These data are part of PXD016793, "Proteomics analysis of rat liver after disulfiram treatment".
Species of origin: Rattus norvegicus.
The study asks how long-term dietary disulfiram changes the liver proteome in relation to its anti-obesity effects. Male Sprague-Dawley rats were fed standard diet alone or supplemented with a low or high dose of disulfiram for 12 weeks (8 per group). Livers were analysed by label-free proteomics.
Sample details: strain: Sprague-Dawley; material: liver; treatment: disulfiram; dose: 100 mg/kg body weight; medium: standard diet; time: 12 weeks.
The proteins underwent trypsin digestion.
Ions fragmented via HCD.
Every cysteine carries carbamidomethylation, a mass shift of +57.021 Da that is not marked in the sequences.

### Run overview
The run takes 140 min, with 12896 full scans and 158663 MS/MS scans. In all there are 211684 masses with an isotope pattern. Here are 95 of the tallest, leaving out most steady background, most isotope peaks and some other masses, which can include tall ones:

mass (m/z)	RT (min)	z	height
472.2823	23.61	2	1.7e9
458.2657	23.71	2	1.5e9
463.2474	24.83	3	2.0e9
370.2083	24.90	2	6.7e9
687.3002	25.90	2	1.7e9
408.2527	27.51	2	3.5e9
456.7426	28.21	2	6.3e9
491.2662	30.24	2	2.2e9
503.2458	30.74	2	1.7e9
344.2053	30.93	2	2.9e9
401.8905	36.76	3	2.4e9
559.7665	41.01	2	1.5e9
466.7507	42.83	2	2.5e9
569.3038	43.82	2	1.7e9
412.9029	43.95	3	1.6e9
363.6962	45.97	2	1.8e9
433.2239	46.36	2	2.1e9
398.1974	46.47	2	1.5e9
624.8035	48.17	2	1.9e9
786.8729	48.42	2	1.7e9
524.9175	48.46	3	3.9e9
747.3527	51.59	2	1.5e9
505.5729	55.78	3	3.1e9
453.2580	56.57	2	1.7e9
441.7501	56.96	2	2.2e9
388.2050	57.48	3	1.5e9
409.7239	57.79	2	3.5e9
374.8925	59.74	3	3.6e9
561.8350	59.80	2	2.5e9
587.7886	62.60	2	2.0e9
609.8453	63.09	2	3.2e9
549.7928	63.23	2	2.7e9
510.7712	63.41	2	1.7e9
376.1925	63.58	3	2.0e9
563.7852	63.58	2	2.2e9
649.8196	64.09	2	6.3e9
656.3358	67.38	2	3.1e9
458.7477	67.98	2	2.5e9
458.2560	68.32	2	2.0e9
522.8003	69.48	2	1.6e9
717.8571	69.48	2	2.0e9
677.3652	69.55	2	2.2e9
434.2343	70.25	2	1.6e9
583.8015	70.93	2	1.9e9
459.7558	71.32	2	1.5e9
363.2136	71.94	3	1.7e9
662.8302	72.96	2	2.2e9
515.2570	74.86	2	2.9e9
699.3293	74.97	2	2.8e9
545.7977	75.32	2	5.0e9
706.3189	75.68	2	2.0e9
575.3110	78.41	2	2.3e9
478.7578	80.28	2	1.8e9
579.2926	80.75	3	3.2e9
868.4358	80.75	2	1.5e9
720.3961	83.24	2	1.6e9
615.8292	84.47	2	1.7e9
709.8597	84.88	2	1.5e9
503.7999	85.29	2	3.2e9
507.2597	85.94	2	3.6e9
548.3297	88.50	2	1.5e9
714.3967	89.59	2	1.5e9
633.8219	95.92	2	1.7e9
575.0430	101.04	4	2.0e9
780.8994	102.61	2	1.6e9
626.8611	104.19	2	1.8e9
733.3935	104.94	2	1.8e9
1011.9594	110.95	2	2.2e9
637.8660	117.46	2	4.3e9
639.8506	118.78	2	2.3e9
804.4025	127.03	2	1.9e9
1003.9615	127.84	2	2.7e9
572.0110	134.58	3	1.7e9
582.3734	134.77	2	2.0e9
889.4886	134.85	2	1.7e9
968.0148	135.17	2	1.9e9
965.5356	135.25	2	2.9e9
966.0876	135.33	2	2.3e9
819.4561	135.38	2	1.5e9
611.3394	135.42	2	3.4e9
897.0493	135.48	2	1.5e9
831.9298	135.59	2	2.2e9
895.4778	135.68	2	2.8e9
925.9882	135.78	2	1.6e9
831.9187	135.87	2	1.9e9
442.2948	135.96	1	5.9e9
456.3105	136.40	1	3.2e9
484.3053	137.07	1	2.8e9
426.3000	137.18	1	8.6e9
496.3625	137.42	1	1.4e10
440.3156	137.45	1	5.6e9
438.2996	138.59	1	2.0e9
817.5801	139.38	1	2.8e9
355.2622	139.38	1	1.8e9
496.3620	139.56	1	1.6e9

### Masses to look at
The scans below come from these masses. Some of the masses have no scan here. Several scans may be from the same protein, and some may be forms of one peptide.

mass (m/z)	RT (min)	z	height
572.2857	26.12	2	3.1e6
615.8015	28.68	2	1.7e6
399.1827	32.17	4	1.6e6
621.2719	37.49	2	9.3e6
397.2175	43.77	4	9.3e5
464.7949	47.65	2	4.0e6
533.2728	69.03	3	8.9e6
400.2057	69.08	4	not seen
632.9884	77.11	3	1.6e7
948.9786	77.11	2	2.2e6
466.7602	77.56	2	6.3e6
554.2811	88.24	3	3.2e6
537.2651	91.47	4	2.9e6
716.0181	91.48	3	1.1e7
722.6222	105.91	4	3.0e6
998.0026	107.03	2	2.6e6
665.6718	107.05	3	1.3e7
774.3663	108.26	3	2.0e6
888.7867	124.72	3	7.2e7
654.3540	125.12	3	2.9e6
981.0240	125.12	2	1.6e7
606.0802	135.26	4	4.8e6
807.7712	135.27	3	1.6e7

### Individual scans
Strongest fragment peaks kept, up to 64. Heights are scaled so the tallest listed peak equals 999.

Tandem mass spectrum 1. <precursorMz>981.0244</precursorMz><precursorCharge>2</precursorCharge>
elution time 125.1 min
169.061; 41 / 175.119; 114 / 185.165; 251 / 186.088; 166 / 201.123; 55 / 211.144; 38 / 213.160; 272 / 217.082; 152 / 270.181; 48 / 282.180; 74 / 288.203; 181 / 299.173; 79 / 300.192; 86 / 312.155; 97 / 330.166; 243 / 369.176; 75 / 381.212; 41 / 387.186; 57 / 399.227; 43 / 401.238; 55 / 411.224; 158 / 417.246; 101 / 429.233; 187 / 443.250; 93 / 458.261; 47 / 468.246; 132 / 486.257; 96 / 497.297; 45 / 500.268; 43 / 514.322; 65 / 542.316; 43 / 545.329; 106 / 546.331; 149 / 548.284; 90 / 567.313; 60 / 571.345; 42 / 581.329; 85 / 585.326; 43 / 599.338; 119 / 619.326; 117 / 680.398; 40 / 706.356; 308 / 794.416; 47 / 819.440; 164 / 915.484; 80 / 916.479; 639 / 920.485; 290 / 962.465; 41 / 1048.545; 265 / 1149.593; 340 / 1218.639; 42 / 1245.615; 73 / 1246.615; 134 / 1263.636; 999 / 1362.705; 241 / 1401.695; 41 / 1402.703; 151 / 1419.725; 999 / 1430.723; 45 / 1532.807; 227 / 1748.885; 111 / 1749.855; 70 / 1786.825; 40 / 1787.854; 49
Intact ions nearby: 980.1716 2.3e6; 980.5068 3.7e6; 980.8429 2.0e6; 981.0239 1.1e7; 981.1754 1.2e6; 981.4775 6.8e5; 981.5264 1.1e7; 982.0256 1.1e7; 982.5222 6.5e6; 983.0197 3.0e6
Assignments: 175.119 y1; 288.203 y2; 417.246 y3; 548.284 y4; 619.326 y5; 706.356 y6; 819.440 y7; 920.485 y8; 1048.545 y9; 1149.593 y10; 1263.636 y11; 1362.705 y12; 1419.725 y13; 1532.807 y14; 1748.885 y16; 213.160 b2; 300.192 b3; 429.233 b4; 542.316 b5; 599.338 b6; 1245.615 y11-H2O; 1246.615 y11-NH3; 1402.703 y13-NH3; 282.180 b3-H2O; 411.224 b4-H2O; 581.329 b6-H2O; 680.398 b7-H2O; 185.165 a2; 401.238 a4; 514.322 a5; 571.345 a6; 201.123 int(LS); 217.082 int(SE); 270.181 int(LGV); 312.155 int(LSE-H2O); 330.166 int(LSE); 387.186 int(SELG); 399.227 int(ELGV); 443.250 int(LSEL)
Peptide call: VLSELGVNTQTLSAMEIR
ID confidence: 99%
Alternative assignments: none close
Source protein: Isoleucine--tRNA ligase, mitochondrial (Iars2, A0A0G2K261)

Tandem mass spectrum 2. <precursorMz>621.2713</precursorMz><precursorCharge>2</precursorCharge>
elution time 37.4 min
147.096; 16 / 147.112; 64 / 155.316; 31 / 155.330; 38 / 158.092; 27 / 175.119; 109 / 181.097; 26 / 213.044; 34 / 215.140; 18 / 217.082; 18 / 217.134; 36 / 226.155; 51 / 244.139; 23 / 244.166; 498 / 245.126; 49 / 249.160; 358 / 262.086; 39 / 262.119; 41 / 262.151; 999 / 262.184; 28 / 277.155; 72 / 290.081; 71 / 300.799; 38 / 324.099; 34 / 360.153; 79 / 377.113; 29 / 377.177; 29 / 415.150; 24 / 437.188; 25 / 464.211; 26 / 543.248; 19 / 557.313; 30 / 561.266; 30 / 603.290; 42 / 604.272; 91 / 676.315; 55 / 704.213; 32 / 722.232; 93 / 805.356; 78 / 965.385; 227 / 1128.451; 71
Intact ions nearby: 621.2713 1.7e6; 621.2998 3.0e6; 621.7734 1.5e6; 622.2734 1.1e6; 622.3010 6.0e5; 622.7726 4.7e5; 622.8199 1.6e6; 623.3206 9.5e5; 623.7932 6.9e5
Assignments: 147.112 y1; 244.166 y2; 676.315 y6; 805.356 y7; 965.385 y8; 1128.451 y9; 277.155 b2; 437.188 b3; 226.155 y2-H2O; 249.160 a2; 377.113 int(CES)
Peptide call: LYCESETDPK
ID confidence: 99%
Alternative assignments: none close
Source protein: Isoleucine--tRNA ligase, mitochondrial (Iars2, A0A0G2K261)

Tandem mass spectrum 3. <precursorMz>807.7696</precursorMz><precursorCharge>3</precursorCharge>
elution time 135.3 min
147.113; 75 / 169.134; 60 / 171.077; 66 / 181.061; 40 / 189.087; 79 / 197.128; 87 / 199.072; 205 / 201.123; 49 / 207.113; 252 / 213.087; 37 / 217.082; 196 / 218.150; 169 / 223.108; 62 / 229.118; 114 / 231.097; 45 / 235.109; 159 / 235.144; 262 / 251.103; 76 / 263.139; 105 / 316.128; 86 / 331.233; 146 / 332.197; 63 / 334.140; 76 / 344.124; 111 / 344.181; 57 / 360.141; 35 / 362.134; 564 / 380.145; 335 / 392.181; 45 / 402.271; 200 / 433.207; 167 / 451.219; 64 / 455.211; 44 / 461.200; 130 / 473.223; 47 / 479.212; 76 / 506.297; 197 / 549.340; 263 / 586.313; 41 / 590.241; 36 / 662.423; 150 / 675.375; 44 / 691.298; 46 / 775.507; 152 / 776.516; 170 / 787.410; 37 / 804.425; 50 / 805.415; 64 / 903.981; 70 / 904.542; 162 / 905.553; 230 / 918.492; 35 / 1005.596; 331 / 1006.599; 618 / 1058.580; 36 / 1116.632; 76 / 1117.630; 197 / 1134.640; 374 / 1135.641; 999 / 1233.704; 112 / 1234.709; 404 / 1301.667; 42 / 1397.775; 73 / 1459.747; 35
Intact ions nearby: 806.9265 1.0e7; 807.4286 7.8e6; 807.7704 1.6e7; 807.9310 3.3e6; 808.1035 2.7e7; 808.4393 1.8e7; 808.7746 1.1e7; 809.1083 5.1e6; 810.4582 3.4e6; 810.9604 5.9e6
Assignments: 147.113 y1; 506.297 y4; 1459.747 y12; 903.981 y15^2; 1058.580 y18^2; 235.109 b2; 207.113 a2
Peptide call: SFAPVLPHLAEEVFQHIPYVK
ID confidence: 90%
Alternative assignments: none close
Source protein: Isoleucine--tRNA ligase, mitochondrial (Iars2, A0A0G2K261)

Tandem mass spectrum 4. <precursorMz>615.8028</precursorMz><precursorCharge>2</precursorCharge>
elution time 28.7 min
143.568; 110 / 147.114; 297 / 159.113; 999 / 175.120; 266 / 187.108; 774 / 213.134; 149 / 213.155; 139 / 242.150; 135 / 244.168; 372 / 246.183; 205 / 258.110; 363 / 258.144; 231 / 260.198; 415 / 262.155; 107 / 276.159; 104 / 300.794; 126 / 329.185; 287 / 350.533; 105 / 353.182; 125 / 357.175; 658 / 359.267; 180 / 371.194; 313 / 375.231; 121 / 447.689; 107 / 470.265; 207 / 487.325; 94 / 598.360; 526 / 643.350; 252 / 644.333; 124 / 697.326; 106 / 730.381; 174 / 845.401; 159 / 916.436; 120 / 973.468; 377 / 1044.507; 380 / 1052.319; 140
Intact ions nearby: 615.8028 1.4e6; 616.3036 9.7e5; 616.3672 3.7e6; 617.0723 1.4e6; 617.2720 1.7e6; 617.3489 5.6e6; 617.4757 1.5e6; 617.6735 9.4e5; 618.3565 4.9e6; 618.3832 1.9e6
Assignments: 147.114 y1; 244.168 y2; 643.350 y6; 730.381 y7; 845.401 y8; 916.436 y9; 973.468 y10; 1044.507 y11; 187.108 b2; 258.144 b3; 357.175 y7-NH3^2; 159.113 a2
Peptide call: SVAGADSPQSSPK
ID confidence: 99%
Alternative assignments: none close
Source protein: Isoleucine--tRNA ligase, mitochondrial (Iars2, A0A0G2K261)

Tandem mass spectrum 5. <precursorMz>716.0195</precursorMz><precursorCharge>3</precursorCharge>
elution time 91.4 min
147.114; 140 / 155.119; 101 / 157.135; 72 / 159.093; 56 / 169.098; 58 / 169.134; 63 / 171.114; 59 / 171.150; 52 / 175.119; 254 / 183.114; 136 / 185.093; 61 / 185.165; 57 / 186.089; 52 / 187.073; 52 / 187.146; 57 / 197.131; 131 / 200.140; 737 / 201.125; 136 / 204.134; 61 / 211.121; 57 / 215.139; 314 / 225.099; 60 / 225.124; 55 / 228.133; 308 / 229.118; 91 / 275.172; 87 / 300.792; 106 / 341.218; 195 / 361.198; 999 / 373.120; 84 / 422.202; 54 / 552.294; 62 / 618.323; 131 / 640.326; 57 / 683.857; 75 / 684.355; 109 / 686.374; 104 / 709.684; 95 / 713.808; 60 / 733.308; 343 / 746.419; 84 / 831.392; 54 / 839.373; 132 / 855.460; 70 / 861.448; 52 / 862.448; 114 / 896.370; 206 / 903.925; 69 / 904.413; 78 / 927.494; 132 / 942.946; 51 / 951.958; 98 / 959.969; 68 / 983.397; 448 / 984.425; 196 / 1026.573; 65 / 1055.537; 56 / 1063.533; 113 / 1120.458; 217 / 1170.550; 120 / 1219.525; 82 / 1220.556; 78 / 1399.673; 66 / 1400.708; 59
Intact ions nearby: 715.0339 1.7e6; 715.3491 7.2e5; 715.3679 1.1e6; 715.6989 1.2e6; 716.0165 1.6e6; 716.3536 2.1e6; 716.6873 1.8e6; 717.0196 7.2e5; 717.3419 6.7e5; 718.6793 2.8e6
Assignments: 175.119 y1; 361.198 y2; 733.308 y5; 896.370 y6; 983.397 y7; 1120.458 y8; 1219.525 y9; 839.373 y13^2; 959.969 y15^2; 228.133 b2; 341.218 b3; 1026.573 b9; 200.140 a2; 183.114 int(SI-H2O); 201.125 int(SI); 225.099 int(HS); 373.120 int(PCD); 159.093 W immonium
Peptide call: NLLKEESIVHSYPCDWR
ID confidence: 99%
Alternative assignments: none close
Source protein: Isoleucine--tRNA ligase, mitochondrial (Iars2, A0A0G2K261)

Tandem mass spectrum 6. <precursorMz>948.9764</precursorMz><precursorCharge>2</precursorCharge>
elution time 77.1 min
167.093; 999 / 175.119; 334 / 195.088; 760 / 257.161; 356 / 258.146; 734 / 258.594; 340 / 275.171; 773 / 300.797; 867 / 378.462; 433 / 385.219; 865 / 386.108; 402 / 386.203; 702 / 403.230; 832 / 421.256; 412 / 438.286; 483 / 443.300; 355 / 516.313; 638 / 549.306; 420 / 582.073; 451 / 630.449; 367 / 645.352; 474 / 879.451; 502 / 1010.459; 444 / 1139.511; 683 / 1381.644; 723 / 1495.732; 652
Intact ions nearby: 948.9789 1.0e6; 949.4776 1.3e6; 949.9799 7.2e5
Assignments: 275.171 y2; 403.230 y3; 516.313 y4; 645.352 y5; 421.256 b4; 549.306 b5; 1010.459 b9; 1139.511 b10; 1381.644 b12; 257.161 y2-H2O; 258.146 y2-NH3; 385.219 y3-H2O; 386.203 y3-NH3; 167.093 int(GH-CO); 195.088 int(GH)
Peptide call: LLGHQQSDMELEIQQK
ID confidence: 99%
Alternative assignments: none close
Source protein: Isoleucine--tRNA ligase, mitochondrial (Iars2, A0A0G2K261)

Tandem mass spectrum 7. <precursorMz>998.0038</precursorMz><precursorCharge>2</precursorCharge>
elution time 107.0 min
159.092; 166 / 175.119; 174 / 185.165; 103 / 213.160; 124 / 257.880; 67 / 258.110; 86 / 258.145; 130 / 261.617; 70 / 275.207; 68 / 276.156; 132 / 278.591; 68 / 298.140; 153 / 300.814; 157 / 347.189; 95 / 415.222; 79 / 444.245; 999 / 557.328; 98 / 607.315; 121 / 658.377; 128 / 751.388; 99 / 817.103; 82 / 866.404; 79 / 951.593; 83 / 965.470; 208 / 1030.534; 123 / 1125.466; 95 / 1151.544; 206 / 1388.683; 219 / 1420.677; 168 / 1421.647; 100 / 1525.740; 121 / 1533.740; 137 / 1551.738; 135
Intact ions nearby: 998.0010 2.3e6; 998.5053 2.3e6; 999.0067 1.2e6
Assignments: 276.156 y2; 347.189 y3; 444.245 y4; 557.328 y5; 658.377 y6; 1030.534 y8; 1388.683 y12; 1525.740 y13; 213.160 b2; 607.315 b5; 866.404 b8; 965.470 b9; 1151.544 b10; 1551.738 b13; 258.145 y2-H2O; 1420.677 b12-H2O; 1421.647 b12-NH3; 1533.740 b13-H2O; 185.165 a2; 258.110 int(EQ); 298.140 int(PAE); 159.092 W immonium
Peptide call: LVEQHGSDVWWTLPAEK
ID confidence: 99%
Alternative assignments: none close
Source protein: Isoleucine--tRNA ligase, mitochondrial (Iars2, A0A0G2K261)

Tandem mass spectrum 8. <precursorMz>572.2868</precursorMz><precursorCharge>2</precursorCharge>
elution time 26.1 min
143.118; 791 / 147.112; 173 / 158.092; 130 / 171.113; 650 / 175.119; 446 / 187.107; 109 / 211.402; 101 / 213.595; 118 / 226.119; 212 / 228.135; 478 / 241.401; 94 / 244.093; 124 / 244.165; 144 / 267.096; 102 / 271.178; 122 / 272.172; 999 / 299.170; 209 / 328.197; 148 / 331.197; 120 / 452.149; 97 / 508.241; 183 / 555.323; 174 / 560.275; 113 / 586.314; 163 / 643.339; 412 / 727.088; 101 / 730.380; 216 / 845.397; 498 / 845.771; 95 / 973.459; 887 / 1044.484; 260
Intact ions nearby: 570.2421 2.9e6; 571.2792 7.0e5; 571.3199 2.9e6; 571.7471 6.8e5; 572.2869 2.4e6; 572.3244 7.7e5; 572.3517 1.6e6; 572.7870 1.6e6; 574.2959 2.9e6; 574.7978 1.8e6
Relative to scan 4, the neutral mass is about 87.03 Da lighter. Recurring here: that scan's y1, y2, y6, y7, y8, y10 and y11. Shifted by that mass: that scan's b3 to 171.113 (b2 here).
Assignments: 147.112 y1; 244.165 y2; 331.197 y3; 643.339 y6; 730.380 y7; 845.397 y8; 973.459 y10; 1044.484 y11; 171.113 b2; 228.135 b3; 299.170 b4; 143.118 a2; 271.178 a4; 226.119 int(PQ); 244.093 int(GAD)
Peptide call: VAGADSPQSSPK
ID confidence: 99%
Alternative assignments: none close
Source protein: Isoleucine--tRNA ligase, mitochondrial (Iars2, A0A0G2K261)

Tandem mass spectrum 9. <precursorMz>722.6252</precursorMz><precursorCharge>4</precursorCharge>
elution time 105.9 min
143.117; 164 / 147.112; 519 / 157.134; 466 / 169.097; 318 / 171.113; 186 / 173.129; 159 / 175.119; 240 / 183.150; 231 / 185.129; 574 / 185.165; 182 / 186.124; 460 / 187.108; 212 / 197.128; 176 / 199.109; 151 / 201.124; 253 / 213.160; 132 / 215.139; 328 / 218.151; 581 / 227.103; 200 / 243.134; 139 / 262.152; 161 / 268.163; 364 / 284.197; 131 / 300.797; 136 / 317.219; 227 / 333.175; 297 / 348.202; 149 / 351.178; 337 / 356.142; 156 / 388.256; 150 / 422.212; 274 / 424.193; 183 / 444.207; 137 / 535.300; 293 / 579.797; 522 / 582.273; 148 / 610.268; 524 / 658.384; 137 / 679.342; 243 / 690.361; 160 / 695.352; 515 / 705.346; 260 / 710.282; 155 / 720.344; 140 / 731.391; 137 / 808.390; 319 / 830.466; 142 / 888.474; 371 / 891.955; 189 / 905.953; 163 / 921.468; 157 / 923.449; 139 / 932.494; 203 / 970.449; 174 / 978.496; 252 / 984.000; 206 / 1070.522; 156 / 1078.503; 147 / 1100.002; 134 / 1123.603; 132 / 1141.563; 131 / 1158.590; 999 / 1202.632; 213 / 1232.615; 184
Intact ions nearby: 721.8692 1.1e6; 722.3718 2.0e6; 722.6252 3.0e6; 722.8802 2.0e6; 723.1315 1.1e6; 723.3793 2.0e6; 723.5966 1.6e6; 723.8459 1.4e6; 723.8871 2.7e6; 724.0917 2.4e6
Assignments: no ion series assigned
Peptide call: no reliable match

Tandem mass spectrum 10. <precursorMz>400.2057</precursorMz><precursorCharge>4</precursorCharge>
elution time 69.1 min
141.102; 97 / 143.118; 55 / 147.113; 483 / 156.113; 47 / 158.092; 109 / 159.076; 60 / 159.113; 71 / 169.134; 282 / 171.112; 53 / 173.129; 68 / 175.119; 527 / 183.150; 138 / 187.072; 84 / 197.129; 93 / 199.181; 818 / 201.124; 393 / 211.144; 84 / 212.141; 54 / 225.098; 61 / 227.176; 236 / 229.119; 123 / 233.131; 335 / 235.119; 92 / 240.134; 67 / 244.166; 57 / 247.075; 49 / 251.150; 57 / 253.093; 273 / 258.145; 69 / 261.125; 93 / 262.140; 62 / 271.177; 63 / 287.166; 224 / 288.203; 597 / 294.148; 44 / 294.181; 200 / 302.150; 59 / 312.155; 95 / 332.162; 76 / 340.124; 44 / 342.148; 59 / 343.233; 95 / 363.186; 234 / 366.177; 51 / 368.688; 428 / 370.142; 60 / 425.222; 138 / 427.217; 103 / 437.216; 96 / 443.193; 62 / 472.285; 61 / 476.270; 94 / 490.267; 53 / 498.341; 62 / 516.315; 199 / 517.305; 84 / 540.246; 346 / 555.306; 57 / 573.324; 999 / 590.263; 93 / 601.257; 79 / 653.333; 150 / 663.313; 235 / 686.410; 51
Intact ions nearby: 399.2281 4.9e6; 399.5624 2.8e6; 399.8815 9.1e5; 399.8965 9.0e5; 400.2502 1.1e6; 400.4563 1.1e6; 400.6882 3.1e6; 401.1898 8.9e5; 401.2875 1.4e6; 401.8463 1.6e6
Assignments: 175.119 y1; 288.203 y2; 516.315 y4; 294.181 y5^2; 253.093 b2; 340.124 b3; 158.092 y1-NH3; 271.177 y2-NH3; 590.263 b11-H2O^2; 225.098 a2
Peptide call: DHSKEPPYGADILR
ID confidence: 90%
Alternative assignments: none close
Source protein: Isoleucine--tRNA ligase, mitochondrial (Iars2, A0A0G2K261)

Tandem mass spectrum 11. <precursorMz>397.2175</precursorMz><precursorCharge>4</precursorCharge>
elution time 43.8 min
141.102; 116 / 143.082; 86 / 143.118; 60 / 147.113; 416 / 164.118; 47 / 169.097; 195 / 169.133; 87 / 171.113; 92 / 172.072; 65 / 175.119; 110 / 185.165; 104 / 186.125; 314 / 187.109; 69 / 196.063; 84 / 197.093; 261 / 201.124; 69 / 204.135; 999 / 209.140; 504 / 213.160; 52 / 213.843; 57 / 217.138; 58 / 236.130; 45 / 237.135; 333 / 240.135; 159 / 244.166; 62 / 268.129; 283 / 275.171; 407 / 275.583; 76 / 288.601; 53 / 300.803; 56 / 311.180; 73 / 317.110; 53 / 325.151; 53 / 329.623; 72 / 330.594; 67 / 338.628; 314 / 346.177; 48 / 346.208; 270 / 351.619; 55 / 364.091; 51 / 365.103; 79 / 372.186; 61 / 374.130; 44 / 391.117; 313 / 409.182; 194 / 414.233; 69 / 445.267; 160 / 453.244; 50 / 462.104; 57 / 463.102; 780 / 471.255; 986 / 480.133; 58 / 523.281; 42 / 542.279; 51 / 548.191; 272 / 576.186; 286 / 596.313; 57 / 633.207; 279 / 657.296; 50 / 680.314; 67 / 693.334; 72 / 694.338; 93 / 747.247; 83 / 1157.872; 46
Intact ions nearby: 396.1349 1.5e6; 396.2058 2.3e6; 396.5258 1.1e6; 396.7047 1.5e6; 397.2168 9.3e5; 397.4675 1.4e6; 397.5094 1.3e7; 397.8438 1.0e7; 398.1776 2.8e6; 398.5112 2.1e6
Assignments: 147.113 y1; 204.135 y2; 201.124 b2; 372.186 b4; 471.255 b5; 186.125 y2-H2O; 187.109 y2-NH3; 240.135 b3-H2O; 453.244 b5-H2O
Peptide call: SLGNVIDPDTIISGGK
ID confidence: 90%
Alternative assignments: none close
Source protein: Isoleucine--tRNA ligase, mitochondrial (Iars2, A0A0G2K261)

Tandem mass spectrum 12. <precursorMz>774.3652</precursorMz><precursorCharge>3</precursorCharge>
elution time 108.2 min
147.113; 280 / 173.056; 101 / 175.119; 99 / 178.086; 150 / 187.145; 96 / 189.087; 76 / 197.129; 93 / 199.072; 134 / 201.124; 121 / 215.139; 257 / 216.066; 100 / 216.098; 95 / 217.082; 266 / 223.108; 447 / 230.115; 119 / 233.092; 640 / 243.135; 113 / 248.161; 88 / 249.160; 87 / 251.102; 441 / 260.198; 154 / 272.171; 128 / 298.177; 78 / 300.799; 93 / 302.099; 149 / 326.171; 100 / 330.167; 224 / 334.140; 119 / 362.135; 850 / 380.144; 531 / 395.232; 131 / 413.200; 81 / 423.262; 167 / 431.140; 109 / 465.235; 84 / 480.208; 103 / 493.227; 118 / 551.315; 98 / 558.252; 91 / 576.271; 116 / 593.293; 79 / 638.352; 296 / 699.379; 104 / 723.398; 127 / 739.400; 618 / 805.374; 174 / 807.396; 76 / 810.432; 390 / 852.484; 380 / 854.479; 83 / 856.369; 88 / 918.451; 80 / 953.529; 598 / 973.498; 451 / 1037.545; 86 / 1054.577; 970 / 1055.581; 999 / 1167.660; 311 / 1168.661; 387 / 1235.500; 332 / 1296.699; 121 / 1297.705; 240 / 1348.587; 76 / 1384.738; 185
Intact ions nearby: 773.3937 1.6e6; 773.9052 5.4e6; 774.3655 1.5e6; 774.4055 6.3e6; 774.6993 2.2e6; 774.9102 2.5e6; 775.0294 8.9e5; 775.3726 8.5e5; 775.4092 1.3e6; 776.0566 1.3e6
Assignments: 147.113 y1; 248.161 y2; 395.232 y3; 723.398 y6; 810.432 y7; 973.498 y8; 173.056 b2; 302.099 b3; 431.140 b4; 856.369 b8; 1235.500 b11; 1348.587 b12
Peptide call: DGEEPAKEYTDIYSTNIFTK
ID confidence: 99%
Alternative assignments: none close
Source protein: Arylsulfatase B (Arsb, P50430)
Probable co-eluting peptide: YSELTTLTSQYIK (2+, m/z 773.91): 251.102 b2; 260.198 y2; 380.144 b3; 423.262 y3; 493.227 b4; 551.315 y4; 638.352 y5; 739.400 y6; 852.484 y7; 953.529 y8; 1054.577 y9; 1167.660 y10; 1296.699 y11

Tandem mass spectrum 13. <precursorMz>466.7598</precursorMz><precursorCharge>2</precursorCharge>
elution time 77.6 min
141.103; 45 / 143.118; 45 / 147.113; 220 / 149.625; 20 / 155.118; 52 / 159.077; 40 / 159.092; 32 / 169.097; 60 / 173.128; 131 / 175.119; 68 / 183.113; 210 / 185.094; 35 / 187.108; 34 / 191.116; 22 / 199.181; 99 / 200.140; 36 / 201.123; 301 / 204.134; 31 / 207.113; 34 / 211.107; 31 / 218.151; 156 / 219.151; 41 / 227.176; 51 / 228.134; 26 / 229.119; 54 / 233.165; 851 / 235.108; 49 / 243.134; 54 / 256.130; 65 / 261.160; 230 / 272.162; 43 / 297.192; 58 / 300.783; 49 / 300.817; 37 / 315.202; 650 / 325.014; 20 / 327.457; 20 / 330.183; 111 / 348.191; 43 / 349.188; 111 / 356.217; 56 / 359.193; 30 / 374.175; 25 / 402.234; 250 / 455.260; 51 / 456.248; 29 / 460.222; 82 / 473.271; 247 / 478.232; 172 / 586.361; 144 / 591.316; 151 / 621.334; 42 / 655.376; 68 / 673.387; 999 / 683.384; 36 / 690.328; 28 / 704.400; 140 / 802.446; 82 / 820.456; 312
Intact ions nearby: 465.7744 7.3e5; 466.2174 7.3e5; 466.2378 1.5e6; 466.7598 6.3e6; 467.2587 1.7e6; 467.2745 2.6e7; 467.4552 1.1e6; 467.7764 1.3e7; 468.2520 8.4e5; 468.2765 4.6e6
Assignments: 147.113 y1; 218.151 y2; 349.188 y3; 478.232 y4; 591.316 y5; 704.400 y6; 402.234 y7^2; 229.119 b2; 200.140 y2-H2O; 460.222 y4-H2O; 211.107 b2-H2O; 201.123 a2; 356.217 int(LIE); 374.175 int(IEM)
Peptide call: EVLIEMAK
ID confidence: 99%
Alternative assignments: none close
Source protein: S-methyl-5'-thioadenosine phosphorylase (Mtap, Q7TP15)

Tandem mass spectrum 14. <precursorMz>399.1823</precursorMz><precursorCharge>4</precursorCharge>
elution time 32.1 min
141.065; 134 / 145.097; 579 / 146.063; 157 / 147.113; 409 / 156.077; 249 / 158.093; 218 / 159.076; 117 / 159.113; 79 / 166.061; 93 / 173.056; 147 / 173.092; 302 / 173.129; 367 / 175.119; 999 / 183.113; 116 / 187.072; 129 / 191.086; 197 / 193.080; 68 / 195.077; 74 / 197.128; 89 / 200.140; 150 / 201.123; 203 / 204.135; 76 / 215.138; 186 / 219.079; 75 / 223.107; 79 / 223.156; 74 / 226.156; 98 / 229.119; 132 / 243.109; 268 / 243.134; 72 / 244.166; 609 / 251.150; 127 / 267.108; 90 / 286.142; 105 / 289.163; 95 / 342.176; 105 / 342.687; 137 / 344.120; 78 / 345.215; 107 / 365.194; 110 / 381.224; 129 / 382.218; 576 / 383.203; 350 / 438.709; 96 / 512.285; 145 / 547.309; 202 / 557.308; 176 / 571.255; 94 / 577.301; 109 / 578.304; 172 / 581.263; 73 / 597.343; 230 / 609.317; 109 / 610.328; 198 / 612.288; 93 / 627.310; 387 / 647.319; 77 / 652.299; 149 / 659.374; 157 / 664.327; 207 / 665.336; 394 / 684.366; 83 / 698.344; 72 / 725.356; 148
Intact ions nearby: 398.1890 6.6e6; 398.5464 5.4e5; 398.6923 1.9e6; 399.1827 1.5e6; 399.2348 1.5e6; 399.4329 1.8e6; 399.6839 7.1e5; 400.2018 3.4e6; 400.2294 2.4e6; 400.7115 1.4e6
Assignments: 147.113 y1; 581.263 y4; 652.299 y5; 173.056 b2; 344.120 b4; 438.709 y7-H2O^2
Peptide call: N[Deamidated]GGNQEVEIAHCHK
ID confidence: 60%
Alternative assignments: none close
Source protein: cAMP-dependent protein kinase type II-alpha regulatory subunit (Prkar2a, P12368), if the peptide is right

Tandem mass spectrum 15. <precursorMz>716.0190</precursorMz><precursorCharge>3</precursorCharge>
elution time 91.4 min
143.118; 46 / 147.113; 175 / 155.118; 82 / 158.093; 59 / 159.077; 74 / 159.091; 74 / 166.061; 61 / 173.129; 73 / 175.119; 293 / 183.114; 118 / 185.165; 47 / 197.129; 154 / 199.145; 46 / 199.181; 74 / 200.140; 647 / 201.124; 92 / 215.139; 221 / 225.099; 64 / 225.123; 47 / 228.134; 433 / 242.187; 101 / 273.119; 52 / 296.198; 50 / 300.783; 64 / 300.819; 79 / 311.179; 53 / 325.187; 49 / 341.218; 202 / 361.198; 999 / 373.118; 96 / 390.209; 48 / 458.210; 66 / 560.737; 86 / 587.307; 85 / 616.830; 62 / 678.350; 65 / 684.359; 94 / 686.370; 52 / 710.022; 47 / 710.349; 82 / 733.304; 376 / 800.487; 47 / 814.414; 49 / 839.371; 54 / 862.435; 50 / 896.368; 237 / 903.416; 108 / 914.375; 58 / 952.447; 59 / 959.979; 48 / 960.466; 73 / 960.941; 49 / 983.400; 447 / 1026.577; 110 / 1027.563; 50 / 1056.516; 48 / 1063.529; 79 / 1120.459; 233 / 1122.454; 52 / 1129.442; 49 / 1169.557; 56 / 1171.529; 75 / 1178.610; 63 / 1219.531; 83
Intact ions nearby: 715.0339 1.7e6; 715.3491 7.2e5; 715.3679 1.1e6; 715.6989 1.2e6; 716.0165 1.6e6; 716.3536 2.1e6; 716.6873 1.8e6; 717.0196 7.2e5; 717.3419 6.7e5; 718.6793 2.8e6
The same precursor as scan 5 and at about the same time. Recurring here: scan 5's y1, y2, y5, y6, y7, y8, y9 and y13^2.
Assignments: 175.119 y1; 361.198 y2; 733.304 y5; 896.368 y6; 983.400 y7; 1120.459 y8; 560.737 y8^2; 1219.531 y9; 839.371 y13^2; 903.416 y14^2; 228.134 b2; 341.218 b3; 814.414 b7; 1026.577 b9; 158.093 y1-NH3; 458.210 y3-H2O; 616.830 b11-H2O^2; 200.140 a2; 710.022 p-H2O^3; 710.349 p-NH3^3; 173.129 int(SI-CO); 183.114 int(SI-H2O); 201.124 int(SI); 225.099 int(HS); 242.187 int(LK); 373.118 int(PCD); 159.091 W immonium
Peptide call: NLLKEESIVHSYPCDWR
ID confidence: 99%
Alternative assignments: none close
Source protein: Isoleucine--tRNA ligase, mitochondrial (Iars2, A0A0G2K261)

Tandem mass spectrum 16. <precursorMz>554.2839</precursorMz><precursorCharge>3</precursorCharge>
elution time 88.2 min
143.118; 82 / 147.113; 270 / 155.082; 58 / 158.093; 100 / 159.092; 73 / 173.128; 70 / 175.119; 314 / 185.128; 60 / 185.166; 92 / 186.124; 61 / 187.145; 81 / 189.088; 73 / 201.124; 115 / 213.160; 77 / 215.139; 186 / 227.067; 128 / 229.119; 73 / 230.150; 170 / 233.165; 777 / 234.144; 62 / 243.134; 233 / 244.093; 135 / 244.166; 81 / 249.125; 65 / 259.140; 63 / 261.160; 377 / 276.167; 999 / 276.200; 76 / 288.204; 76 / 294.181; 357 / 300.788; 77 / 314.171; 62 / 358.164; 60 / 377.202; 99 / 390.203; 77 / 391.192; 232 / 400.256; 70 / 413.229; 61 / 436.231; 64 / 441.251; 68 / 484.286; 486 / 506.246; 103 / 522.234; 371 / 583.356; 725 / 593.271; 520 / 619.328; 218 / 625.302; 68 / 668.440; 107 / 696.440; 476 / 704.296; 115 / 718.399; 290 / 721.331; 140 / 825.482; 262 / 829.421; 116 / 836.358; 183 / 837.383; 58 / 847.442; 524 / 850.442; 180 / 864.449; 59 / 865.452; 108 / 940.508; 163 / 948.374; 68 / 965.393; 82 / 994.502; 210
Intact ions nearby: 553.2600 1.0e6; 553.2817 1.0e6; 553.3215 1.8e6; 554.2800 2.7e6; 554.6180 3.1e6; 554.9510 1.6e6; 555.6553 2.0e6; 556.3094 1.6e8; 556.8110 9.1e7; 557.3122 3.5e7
Assignments: no ion series assigned
Peptide call: unknown

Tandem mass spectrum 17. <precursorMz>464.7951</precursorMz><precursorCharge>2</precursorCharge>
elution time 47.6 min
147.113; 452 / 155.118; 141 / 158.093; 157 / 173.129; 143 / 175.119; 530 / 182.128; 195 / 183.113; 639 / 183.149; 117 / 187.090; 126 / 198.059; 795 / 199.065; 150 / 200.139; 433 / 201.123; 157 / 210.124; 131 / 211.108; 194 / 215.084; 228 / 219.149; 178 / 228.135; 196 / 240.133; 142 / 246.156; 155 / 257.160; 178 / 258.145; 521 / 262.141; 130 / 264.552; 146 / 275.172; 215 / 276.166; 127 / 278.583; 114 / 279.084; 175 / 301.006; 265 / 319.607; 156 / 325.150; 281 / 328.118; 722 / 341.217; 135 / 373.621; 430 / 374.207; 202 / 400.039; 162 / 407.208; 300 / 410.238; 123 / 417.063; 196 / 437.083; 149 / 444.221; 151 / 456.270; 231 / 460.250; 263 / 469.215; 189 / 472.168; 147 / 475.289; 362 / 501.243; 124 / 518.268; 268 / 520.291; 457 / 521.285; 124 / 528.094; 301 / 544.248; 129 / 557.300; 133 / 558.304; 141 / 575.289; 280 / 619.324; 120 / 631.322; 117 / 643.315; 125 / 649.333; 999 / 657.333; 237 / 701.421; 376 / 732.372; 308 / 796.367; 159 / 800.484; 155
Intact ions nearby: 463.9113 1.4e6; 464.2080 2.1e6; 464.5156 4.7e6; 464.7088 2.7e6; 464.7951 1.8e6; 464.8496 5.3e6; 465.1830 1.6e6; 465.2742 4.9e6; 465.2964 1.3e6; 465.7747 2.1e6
Assignments: no ion series assigned
Peptide call: no peptide assigned

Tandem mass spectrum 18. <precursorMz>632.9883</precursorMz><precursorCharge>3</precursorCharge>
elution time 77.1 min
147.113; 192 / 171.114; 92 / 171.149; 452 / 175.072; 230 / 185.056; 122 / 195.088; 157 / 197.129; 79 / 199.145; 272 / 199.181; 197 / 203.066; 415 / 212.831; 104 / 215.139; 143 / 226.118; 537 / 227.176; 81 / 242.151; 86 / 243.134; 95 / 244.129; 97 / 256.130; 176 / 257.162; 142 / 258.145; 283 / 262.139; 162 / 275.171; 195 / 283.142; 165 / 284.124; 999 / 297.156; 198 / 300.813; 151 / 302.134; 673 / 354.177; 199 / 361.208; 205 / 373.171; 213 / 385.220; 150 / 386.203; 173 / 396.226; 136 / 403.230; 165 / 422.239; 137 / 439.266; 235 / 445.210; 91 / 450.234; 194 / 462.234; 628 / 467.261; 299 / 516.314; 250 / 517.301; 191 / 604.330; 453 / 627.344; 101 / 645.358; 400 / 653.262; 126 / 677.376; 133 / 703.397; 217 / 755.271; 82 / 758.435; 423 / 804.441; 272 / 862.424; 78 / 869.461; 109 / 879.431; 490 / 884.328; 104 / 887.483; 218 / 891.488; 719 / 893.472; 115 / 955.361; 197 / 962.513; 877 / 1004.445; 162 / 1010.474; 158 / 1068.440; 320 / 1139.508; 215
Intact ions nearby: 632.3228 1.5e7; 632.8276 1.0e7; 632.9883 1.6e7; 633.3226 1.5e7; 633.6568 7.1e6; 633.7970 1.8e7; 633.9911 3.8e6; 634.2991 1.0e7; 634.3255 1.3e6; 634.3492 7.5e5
Same neutral mass as scan 6, at another charge and at about the same time. Shared peaks include that scan's b9, b10, y2, y3, y4 and y5.
Assignments: 147.113 y1; 275.171 y2; 403.230 y3; 516.314 y4; 645.358 y5; 758.435 y6; 887.483 y7; 227.176 b2; 677.376 b6; 879.431 b8; 1010.474 b9; 1139.508 b10; 257.162 y2-H2O; 258.145 y2-NH3; 385.220 y3-H2O; 386.203 y3-NH3; 627.344 y5-H2O; 199.181 a2
Peptide call: LLGHQQSDMELEIQQK
ID confidence: 99%
Alternative assignments: none close
Source protein: Isoleucine--tRNA ligase, mitochondrial (Iars2, A0A0G2K261)
Probable co-eluting peptide: DSVASTVSGVVDK (2+, m/z 632.33): 203.066 b2; 262.139 y2; 302.134 b3; 361.208 y3; 373.171 b4; 517.301 y5; 604.330 y6; 703.397 y7; 804.441 y8; 962.513 y10

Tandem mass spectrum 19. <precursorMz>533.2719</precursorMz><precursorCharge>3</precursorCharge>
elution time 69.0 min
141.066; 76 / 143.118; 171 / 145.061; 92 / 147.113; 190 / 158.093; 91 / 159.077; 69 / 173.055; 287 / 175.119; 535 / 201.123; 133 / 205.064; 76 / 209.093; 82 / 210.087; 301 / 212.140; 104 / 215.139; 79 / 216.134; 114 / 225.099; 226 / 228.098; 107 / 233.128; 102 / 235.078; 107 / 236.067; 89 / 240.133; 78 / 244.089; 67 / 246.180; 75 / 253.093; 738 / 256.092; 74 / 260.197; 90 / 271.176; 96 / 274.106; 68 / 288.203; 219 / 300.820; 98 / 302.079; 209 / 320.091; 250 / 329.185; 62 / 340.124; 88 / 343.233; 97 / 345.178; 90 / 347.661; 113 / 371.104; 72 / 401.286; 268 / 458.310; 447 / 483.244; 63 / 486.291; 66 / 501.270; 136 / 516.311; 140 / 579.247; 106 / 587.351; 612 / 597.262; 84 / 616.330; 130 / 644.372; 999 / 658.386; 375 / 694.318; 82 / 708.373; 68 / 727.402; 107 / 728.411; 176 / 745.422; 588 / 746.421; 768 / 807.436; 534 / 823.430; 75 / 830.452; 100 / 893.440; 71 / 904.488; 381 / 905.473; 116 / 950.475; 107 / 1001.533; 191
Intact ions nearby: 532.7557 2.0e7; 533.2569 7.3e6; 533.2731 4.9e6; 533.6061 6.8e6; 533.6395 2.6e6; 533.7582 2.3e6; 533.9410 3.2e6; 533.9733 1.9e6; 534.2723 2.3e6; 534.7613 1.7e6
The same neutral mass as scan 10, in a different charge state and at about the same time. Recurring here: that scan's b2, b3, y1, y2 and y4.
Assignments: 175.119 y1; 288.203 y2; 401.286 y3; 516.311 y4; 587.351 y5; 644.372 y6; 807.436 y7; 904.488 y8; 1001.533 y9; 501.270 y9^2; 253.093 b2; 340.124 b3; 597.262 b5; 694.318 b6; 347.661 b6^2; 158.093 y1-NH3; 271.176 y2-NH3; 235.078 b2-H2O; 579.247 b5-H2O; 225.099 a2; 216.134 int(SK); 345.178 int(SKE)
Peptide call: DHSKEPPYGADILR
ID confidence: 99%
Alternative assignments: none close
Source protein: Isoleucine--tRNA ligase, mitochondrial (Iars2, A0A0G2K261)
Probable co-eluting peptide: DGM[Oxidation]SAEGLLR (2+, m/z 532.76): 173.055 b2; 320.091 b3; 458.310 y4; 658.386 y6; 745.422 y7

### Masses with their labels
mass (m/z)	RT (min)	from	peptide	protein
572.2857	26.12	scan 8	VAGADSPQSSPK	Iars2
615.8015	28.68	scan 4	SVAGADSPQSSPK	Iars2
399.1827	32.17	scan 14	N[Deamidated]GGNQEVEIAHCHK (uncertain)	Prkar2a, if the peptide is right
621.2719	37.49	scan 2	LYCESETDPK	Iars2
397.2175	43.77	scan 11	SLGNVIDPDTIISGGK	Iars2
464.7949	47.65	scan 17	not assigned	-
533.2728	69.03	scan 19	DHSKEPPYGADILR	Iars2
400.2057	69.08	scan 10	DHSKEPPYGADILR	Iars2
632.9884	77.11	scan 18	LLGHQQSDMELEIQQK	Iars2
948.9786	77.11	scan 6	LLGHQQSDMELEIQQK	Iars2
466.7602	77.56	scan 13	EVLIEMAK	Mtap
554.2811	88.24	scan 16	not assigned	-
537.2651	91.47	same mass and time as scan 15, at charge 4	NLLKEESIVHSYPCDWR	Iars2
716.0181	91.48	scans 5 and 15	NLLKEESIVHSYPCDWR	Iars2
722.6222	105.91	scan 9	not assigned	-
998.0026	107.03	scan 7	LVEQHGSDVWWTLPAEK	Iars2
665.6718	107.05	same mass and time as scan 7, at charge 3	LVEQHGSDVWWTLPAEK	Iars2
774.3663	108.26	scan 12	DGEEPAKEYTDIYSTNIFTK	Arsb
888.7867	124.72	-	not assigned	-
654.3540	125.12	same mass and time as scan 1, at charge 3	VLSELGVNTQTLSAMEIR	Iars2
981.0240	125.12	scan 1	VLSELGVNTQTLSAMEIR	Iars2
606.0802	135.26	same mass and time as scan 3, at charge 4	SFAPVLPHLAEEVFQHIPYVK	Iars2
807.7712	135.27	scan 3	SFAPVLPHLAEEVFQHIPYVK	Iars2

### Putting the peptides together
- Scans 1, 2, 3, 4, 5, 6, 7, 8, 10, 11, 15, 18 and 19: 10 peptides of Isoleucine--tRNA ligase, mitochondrial (Iars2, A0A0G2K261). These scans cover residues 44-56, 75-90, 164-181, 452-468, 556-572, 668-697, 806-815 and 833-853 of its 986 residues.